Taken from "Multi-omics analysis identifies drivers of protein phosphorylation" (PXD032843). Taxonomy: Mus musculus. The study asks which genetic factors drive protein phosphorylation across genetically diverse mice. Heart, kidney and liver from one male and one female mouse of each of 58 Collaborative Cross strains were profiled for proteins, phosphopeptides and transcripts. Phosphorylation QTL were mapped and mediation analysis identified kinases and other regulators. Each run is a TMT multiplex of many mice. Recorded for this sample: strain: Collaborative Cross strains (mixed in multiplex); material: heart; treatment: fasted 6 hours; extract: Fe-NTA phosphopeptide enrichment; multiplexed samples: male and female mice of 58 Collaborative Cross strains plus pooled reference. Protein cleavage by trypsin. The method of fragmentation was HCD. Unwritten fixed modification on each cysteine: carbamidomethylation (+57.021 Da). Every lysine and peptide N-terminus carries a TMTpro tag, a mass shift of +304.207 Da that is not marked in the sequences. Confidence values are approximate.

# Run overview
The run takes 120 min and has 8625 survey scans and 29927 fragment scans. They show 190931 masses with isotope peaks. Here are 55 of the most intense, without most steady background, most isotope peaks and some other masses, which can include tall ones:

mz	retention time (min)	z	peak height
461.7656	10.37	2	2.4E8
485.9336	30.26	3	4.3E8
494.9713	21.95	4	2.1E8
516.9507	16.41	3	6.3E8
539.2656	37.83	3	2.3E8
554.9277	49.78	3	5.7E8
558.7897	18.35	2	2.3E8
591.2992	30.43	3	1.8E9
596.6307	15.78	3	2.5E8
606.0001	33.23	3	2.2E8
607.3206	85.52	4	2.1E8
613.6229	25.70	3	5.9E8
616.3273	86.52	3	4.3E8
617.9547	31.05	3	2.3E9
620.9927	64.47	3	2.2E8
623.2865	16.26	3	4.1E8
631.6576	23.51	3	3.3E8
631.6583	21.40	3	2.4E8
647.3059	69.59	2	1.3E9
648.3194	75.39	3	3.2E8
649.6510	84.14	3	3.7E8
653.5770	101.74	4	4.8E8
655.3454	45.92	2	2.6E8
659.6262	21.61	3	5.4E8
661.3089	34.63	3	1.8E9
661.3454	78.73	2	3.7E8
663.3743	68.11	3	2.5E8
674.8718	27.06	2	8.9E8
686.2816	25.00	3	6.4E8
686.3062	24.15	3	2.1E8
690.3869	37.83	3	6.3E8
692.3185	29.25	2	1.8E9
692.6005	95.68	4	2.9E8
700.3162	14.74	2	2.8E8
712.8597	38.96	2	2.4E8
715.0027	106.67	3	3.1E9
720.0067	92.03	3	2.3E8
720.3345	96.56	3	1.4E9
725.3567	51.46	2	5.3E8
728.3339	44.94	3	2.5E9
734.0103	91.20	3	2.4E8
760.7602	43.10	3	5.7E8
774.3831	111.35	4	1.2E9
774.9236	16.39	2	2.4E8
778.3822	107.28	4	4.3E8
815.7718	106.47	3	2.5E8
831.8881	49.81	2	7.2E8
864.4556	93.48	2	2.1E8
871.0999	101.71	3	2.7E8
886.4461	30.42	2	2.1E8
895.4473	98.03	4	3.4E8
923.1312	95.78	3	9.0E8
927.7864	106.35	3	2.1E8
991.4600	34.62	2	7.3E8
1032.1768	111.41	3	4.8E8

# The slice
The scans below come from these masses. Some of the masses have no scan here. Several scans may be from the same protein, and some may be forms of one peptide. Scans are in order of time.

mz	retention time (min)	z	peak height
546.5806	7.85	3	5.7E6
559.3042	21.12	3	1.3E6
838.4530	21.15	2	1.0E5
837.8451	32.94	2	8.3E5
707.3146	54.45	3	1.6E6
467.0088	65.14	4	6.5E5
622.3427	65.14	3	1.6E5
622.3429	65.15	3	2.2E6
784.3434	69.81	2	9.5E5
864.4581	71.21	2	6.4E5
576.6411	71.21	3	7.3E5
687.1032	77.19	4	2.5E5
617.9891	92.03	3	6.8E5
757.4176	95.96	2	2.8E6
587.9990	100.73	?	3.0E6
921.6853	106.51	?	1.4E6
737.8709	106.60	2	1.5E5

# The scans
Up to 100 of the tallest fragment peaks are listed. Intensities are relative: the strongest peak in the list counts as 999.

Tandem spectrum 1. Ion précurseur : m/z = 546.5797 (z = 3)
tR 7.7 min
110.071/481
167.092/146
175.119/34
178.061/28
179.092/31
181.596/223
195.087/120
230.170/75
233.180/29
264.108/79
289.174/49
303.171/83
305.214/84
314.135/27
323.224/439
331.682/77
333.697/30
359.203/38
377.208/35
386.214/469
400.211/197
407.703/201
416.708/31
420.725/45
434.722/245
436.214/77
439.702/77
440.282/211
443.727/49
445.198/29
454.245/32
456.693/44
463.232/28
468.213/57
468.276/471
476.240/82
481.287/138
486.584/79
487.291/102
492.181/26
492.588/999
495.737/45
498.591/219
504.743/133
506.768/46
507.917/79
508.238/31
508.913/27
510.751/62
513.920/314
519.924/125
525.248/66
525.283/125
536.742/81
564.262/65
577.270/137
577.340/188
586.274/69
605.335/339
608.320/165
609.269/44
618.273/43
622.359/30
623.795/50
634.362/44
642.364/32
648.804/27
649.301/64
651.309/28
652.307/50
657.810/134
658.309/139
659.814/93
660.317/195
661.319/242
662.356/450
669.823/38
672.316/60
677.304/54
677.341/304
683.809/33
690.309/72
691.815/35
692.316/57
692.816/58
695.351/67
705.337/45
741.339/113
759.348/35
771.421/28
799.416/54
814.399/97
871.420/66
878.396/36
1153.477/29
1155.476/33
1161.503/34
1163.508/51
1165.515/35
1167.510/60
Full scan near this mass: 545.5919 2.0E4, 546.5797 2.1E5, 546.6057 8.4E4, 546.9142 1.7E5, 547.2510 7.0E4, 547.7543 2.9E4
Candidate: unassigned

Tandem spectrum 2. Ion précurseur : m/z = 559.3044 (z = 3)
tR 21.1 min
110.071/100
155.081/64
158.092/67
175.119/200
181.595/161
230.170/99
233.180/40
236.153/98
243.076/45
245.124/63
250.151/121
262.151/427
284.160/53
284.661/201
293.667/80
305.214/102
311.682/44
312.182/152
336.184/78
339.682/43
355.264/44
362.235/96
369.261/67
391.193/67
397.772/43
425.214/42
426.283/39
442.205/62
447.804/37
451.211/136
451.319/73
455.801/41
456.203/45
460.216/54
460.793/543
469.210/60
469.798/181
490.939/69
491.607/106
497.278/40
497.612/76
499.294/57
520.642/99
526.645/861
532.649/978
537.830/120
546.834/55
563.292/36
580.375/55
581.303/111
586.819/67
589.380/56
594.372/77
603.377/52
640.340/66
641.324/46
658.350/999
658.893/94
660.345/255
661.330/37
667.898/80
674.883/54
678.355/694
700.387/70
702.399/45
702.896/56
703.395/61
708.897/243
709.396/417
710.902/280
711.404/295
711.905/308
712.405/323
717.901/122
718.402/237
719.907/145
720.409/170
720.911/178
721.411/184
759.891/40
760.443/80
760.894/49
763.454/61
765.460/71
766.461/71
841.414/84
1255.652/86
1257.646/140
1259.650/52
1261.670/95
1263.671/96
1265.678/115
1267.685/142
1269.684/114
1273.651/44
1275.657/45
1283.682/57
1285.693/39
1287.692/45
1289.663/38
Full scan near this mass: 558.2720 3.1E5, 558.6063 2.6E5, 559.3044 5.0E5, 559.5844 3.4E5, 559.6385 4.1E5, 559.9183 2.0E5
Candidate: KGGS(ph)PGLESR (almost certain)
Assigned peaks: y1 (175.12), y2 (262.15), y3 (391.19), y6 (658.35), b1^2 (369.26), b2^2 (397.77), b3^2 (426.28), b6^2 (586.82), y1-NH3 (158.09), y2-NH3 (245.12), y6-H2O (640.34), y6-NH3 (641.32), y9-H3PO4 (841.41), b4-H3PO4^2 (460.79), b6-H3PO4^2 (537.83), b7-H3PO4^2 (594.37), b8-H3PO4^2 (658.89), p-H3PO4^3 (526.65), intact tag (305.21)

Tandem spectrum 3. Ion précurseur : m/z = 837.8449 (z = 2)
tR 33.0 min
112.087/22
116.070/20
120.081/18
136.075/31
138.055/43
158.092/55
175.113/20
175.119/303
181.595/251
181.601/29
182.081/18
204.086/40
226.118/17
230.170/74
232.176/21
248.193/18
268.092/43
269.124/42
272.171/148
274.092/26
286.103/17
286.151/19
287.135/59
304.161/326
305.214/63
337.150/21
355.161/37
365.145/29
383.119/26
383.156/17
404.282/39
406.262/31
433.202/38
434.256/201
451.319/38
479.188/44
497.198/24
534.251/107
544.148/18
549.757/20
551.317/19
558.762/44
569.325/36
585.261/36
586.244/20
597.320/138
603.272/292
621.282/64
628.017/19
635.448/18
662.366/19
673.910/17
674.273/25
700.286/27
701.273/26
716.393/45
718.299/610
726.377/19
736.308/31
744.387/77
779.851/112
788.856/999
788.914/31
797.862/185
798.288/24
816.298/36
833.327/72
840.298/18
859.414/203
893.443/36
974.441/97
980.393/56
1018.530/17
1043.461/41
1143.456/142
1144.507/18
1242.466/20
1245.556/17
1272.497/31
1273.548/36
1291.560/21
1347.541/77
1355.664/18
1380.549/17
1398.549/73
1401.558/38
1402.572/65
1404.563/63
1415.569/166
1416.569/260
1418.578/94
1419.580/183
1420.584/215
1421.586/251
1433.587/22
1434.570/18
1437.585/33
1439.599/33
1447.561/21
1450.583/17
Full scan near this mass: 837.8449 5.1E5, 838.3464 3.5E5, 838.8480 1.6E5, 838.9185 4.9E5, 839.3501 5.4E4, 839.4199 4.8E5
Candidate: EYFDDS(ph)TEER (almost certain)
Assigned peaks: y1 (175.12), y2 (304.16), y3 (433.20), y4 (534.25), b1 (434.26), b2 (597.32), b3 (744.39), b4 (859.41), b5 (974.44), y1-NH3 (158.09), y2-H2O (286.15), y2-NH3 (287.14), y5-H3PO4 (603.27), y6-H3PO4 (718.30), y7-H3PO4 (833.33), y8-H3PO4 (980.39), y9-H3PO4 (1143.46), b3-H2O (726.38), b6-H3PO4 (1043.46), b7-H3PO4 (1144.51), b8-H3PO4 (1273.55), a1 (406.26), a2 (569.33), a3 (716.39), p-H3PO4^2 (788.86), R-NH3 immonium (112.09), F immonium (120.08), Y immonium (136.08), intact tag (305.21)

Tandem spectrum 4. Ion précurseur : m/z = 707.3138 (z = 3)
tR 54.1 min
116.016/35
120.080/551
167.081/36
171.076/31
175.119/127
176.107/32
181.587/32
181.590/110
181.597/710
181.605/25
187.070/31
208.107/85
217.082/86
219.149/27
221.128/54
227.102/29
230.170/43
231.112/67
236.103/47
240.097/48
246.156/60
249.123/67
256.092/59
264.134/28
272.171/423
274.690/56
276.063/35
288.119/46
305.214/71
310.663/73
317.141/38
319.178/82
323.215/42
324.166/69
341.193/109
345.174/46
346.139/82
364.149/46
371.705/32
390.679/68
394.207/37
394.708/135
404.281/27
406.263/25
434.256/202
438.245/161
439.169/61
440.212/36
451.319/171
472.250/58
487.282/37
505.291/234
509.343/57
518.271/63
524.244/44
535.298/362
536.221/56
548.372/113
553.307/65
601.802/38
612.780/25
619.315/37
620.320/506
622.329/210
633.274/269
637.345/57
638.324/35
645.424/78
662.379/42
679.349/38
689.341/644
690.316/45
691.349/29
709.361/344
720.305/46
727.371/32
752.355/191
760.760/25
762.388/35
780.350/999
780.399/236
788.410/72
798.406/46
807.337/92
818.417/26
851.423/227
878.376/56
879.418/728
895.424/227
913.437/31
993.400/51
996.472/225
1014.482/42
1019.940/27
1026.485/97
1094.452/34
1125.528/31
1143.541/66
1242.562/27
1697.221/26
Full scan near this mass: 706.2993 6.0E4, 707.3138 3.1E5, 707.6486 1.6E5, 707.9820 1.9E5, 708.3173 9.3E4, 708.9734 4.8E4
Candidate: EADCVFTDASSPPS(ph)PR (almost certain)
Assigned peaks: y1 (175.12), y2 (272.17), y3 (439.17), y4 (536.22), y5 (633.27), y5^2 (317.14), y6 (720.31), y7 (807.34), y8 (878.38), y9 (993.40), y10 (1094.45), b1 (434.26), b2 (505.29), b3 (620.32), b4 (780.35), b5 (879.42), b6 (1026.49), b8 (1242.56), y3-H3PO4 (341.19), y4-H3PO4 (438.25), y5-H3PO4 (535.30), y6-H3PO4 (622.33), y7-H3PO4 (709.36), y8-H3PO4 (780.40), y9-H3PO4 (895.42), y10-H3PO4 (996.47), y11-H3PO4 (1143.54), b2-H2O (487.28), a1 (406.26), a4 (752.36), a5 (851.42), int. AD (187.07), int. TD (217.08), int. FT-CO (221.13), int. FT-H2O (231.11), int. FT (249.12), int. DC (276.06), int. TDA (288.12), int. FTD-H2O (346.14), int. FTD (364.15), F immonium (120.08), intact tag (305.21)

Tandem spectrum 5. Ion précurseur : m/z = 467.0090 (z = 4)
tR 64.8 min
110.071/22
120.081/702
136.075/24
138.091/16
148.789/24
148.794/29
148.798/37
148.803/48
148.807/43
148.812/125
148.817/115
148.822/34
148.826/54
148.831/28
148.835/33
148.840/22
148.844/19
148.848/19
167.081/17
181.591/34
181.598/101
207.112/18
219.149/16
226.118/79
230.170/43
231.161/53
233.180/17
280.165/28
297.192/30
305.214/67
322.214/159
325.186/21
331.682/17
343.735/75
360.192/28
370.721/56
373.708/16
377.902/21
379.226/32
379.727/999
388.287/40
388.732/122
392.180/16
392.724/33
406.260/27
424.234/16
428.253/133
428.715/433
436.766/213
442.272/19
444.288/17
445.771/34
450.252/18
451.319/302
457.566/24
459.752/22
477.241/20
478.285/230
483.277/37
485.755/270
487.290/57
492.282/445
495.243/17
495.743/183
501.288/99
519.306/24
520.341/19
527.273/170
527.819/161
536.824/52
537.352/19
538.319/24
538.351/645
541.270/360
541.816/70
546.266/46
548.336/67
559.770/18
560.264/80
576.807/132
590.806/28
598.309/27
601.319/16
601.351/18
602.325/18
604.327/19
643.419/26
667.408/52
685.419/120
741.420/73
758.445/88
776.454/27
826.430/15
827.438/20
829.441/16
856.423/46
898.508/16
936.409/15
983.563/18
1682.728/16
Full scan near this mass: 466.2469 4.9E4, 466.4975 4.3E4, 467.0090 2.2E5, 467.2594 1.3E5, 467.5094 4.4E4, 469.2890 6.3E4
Candidate: RIS(ph)DPQVFSK (almost certain)
Assigned peaks: y1 (451.32), y2 (538.35), y3 (685.42), b1^2 (231.16), b4 (856.42), b4^2 (428.72), b5^2 (477.24), b6^2 (541.27), b7^2 (590.81), y2-H2O (520.34), y3-H2O (667.41), b3-H3PO4 (643.42), b3-H3PO4^2 (322.21), b4-H3PO4 (758.45), b4-H3PO4^2 (379.73), b5-H3PO4^2 (428.25), b6-H3PO4 (983.56), b6-H3PO4^2 (492.28), b7-H3PO4^2 (541.82), int. PQ (226.12), int. PQV (325.19), F immonium (120.08), intact tag (305.21)

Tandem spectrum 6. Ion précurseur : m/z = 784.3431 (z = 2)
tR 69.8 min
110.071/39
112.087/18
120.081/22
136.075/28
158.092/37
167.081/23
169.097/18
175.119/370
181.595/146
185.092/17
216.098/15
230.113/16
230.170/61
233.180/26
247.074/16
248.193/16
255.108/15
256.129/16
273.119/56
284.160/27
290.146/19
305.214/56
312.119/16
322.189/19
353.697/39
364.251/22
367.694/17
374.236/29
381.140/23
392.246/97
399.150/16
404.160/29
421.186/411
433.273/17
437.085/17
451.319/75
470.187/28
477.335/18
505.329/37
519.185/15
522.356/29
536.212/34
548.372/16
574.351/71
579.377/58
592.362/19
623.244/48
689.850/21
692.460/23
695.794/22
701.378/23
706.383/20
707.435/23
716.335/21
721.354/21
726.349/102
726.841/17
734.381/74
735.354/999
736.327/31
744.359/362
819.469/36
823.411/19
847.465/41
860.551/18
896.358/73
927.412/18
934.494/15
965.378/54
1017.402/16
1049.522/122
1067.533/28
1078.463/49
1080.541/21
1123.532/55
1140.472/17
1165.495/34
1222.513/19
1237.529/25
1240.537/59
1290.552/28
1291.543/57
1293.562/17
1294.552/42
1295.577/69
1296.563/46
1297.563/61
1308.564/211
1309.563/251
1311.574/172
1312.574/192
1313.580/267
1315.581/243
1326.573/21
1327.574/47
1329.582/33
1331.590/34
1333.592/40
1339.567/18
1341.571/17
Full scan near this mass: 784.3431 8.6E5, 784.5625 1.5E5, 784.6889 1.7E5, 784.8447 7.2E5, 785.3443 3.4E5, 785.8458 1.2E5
Candidate: SLS(ph)CLSDMDR (almost certain)
Assigned peaks: y1 (175.12), y2 (290.15), y3 (421.19), y4 (536.21), y5 (623.24), y6 (736.33), y7 (896.36), b1 (392.25), b2 (505.33), y1-NH3 (158.09), y2-NH3 (273.12), y3-NH3 (404.16), y4-NH3 (519.19), y8-H3PO4 (965.38), y9-H3PO4 (1078.46), b3-H3PO4 (574.35), b4-H3PO4 (734.38), b5-H3PO4 (847.47), b6-H3PO4 (934.49), b7-H3PO4 (1049.52), a1 (364.25), a2 (477.34), p-H3PO4^2 (735.35), int. DM (247.07), R-NH3 immonium (112.09), intact tag (305.21)

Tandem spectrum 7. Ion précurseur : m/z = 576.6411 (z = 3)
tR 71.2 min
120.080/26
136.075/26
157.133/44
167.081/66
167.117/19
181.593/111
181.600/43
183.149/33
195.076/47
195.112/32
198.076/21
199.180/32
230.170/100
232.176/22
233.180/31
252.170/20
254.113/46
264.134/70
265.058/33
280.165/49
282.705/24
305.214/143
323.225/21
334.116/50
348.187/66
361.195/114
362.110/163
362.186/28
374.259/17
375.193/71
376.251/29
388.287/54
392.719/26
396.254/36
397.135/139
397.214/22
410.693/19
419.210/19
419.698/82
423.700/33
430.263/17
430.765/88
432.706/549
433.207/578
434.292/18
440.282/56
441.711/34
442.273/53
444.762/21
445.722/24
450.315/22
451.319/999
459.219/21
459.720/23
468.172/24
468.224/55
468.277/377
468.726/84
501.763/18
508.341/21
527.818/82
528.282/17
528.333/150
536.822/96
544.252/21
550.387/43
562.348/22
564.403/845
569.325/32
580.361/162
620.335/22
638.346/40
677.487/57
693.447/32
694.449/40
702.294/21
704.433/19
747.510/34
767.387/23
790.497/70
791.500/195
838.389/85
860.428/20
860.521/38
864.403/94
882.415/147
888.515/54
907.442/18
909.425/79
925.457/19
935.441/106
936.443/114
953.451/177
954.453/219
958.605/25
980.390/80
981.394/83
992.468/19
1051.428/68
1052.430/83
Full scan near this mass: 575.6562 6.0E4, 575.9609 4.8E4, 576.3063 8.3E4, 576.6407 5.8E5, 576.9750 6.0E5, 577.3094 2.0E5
Candidate: YTS(ph)EDAILK (almost certain)
Assigned peaks: y1 (451.32), y2 (564.40), y2^2 (282.71), y3 (677.49), b1 (468.28), b2 (569.33), b5 (980.39), b6 (1051.43), y1-NH3 (434.29), b3-H3PO4 (638.35), b4-H3PO4 (767.39), b5-H3PO4 (882.42), b6-H3PO4 (953.45), a1 (440.28), Y immonium (136.08), intact tag (305.21), b5 iso1 (981.39), b6 iso1 (1052.43)

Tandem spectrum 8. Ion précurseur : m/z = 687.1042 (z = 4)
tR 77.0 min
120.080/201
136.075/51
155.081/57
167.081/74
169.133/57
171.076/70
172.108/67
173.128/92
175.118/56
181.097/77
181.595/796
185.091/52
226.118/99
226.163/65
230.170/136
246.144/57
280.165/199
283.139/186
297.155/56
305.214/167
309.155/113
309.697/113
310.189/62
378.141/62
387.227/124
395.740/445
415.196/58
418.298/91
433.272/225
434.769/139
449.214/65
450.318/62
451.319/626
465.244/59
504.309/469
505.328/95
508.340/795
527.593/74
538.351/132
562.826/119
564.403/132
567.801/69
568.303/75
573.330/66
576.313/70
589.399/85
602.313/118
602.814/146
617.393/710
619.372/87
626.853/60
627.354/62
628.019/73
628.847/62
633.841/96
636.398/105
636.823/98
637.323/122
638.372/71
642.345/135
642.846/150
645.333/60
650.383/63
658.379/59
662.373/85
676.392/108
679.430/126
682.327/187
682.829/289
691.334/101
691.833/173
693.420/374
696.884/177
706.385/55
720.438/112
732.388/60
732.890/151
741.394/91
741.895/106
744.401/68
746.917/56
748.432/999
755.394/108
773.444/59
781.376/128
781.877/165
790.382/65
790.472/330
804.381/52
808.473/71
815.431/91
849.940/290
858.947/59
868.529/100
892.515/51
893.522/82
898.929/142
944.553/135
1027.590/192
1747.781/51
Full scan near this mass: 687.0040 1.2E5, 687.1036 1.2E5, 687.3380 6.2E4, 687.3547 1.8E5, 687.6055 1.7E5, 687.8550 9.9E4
Candidate: QALMPVT(ph)PQASVCTSPGQGK (almost certain)
Assigned peaks: y1 (451.32), y1^2 (226.16), y2 (508.34), y3 (636.40), y4 (693.42), y5 (790.47), y5^2 (395.74), b1 (433.27), b2 (504.31), b3 (617.39), b4 (748.43), b6 (944.55), y3-NH3 (619.37), y3-NH3^2 (310.19), y4-NH3 (676.39), y5-NH3 (773.44), y5-NH3^2 (387.23), b7-H3PO4 (1027.59), a3 (589.40), a4 (720.44), int. PG (155.08), int. SP-H2O (167.08), int. SP (185.09), int. PQ (226.12), int. PGQ (283.14), int. PQA (297.16), int. PVT(ph) (378.14), intact tag (305.21)

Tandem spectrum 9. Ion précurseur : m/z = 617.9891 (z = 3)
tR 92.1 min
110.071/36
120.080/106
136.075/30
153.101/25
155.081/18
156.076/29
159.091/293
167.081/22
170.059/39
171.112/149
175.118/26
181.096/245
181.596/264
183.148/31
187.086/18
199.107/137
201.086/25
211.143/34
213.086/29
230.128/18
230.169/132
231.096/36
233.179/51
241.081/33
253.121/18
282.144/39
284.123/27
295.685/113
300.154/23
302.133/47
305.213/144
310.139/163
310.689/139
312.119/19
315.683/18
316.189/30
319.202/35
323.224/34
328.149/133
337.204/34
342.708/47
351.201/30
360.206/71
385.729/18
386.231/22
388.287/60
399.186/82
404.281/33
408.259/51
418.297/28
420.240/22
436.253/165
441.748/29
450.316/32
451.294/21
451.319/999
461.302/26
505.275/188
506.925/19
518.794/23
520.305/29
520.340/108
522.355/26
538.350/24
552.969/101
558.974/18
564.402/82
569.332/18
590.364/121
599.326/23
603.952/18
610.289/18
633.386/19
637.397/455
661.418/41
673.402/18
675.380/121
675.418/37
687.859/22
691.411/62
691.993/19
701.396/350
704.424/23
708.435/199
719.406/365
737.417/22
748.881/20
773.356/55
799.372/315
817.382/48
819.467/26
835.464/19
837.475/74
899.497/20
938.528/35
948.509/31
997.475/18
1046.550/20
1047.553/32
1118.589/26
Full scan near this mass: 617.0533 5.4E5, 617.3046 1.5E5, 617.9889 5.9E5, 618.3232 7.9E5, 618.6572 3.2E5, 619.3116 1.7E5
Candidate: MS(ph)LTPTEAWK (highly likely); alternatively MSLT(ph)PTEAWK (less likely)
Same sequence; the site is what is uncertain.
Assigned peaks (top candidate): y1 (451.32), y2 (637.40), y2^2 (319.20), y3 (708.44), y4 (837.48), y5 (938.53), b1 (436.25), b4 (817.38), y2-NH3^2 (310.69), y3-NH3 (691.41), y4-H2O (819.47), b2-H3PO4 (505.28), b4-H3PO4 (719.41), b4-H2O (799.37), b6-H2O (997.48), b7-H3PO4 (1046.55), a1 (408.26), int. TP-CO (171.11), int. TP-H2O (181.10), int. TP (199.11), int. EA (201.09), int. TE-H2O (213.09), int. TE (231.10), int. TPT-H2O (282.14), int. TEA-H2O (284.12), int. TPT (300.15), int. TEA (302.13), int. PTE-H2O (310.14), int. PTE (328.15), int. PTEA (399.19), W immonium (159.09), intact tag (305.21)

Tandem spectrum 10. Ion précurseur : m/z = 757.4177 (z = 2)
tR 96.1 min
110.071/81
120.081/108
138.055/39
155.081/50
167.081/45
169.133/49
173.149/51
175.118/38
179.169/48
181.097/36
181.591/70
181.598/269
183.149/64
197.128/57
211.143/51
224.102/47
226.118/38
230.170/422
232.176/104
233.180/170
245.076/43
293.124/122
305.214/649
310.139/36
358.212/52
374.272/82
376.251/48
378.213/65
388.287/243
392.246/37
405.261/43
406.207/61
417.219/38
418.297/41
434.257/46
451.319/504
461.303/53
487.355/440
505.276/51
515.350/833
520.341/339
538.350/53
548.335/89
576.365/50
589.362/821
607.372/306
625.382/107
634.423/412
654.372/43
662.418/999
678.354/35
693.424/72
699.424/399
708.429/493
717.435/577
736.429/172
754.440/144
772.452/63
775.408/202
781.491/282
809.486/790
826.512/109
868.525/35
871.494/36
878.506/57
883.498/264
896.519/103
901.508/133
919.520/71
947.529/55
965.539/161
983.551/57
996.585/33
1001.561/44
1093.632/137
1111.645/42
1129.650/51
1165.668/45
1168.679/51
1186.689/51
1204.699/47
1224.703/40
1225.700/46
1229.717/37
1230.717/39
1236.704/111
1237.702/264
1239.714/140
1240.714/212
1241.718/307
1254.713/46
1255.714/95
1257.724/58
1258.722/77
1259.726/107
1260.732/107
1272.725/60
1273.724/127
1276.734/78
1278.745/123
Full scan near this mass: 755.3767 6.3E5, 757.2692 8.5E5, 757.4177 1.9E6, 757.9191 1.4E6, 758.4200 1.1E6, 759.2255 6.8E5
Candidate: PLFFS(ph)SK (more likely than not)
Assigned peaks: y1 (451.32), y2 (538.35), b2 (515.35), b3 (662.42), b4 (809.49), y2-H2O (520.34), y3-H3PO4 (607.37), y4-H3PO4 (754.44), y5-H3PO4 (901.51), b5-H3PO4 (878.51), b6-H3PO4 (965.54), a1 (374.27), a2 (487.36), a3 (634.42), a4 (781.49), p-H3PO4^2 (708.43), F immonium (120.08), intact tag (305.21)

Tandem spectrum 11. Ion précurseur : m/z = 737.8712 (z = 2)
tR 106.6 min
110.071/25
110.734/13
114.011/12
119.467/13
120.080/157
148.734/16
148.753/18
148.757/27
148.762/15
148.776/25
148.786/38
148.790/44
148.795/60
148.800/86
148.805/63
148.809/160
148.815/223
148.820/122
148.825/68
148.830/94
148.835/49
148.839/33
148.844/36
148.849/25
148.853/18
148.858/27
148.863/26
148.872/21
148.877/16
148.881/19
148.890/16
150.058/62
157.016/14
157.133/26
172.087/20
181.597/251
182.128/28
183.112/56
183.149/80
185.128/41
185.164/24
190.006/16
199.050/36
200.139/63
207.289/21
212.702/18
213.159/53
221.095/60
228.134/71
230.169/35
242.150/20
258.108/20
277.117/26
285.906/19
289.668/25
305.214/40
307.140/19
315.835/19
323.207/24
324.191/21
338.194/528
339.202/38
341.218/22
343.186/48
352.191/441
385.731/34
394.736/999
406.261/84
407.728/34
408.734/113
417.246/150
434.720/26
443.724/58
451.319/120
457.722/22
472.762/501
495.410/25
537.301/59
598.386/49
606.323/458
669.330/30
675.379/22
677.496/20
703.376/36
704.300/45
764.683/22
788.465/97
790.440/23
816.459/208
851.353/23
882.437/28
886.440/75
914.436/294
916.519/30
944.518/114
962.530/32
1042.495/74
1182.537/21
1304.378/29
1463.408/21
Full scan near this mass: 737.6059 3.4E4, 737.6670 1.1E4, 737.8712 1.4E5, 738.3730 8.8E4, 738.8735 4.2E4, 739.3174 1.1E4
Candidate: TMS(ph)PIQVLAM (almost certain)
Assigned peaks: y1 (150.06), y2 (221.10), b1 (406.26), b2 (537.30), b3 (704.30), b5 (914.44), b6 (1042.50), b3-H3PO4 (606.32), b4-H3PO4 (703.38), b5-H3PO4 (816.46), b6-H3PO4 (944.52), a5 (886.44), intact tag (305.21)

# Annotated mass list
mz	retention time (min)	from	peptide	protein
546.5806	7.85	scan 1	unassigned	-
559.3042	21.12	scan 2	KGGS(ph)PGLESR	Phc3
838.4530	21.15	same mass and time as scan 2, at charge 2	KGGS(ph)PGLESR	Phc3
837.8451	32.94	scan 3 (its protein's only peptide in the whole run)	EYFDDS(ph)TEER	Srfbp1 (rests on one peptide)
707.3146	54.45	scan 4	EADCVFTDASSPPS(ph)PR	Robo4
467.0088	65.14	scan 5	RIS(ph)DPQVFSK	Filip1l
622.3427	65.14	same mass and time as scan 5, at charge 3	RIS(ph)DPQVFSK	Filip1l
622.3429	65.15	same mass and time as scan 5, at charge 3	RIS(ph)DPQVFSK	Filip1l
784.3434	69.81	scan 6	SLS(ph)CLSDMDR	Ppp1r3d
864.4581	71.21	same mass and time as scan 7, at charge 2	YTS(ph)EDAILK	Robo4
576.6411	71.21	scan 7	YTS(ph)EDAILK	Robo4
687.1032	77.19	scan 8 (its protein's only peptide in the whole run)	QALMPVT(ph)PQASVCTSPGQGK	Prkd3 (rests on one peptide)
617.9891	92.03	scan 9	MS(ph)LTPTEAWK (site uncertain)	Robo4
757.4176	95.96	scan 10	PLFFS(ph)SK (uncertain)	-
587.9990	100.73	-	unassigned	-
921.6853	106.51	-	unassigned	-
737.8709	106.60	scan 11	TMS(ph)PIQVLAM	Filip1l

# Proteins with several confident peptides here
- Scans 4, 7 and 9: 3 peptides of Roundabout homolog 4 (Robo4, Q8C310). These scans cover residues 507-515, 636-645 and 934-949 of its 1012 residues.
- Scans 5 and 11: 2 peptides of Filamin A-interacting protein 1-like (Filip1l, Q6P6L0). These scans cover residues 787-796 and 996-1005 of its 1131 residues.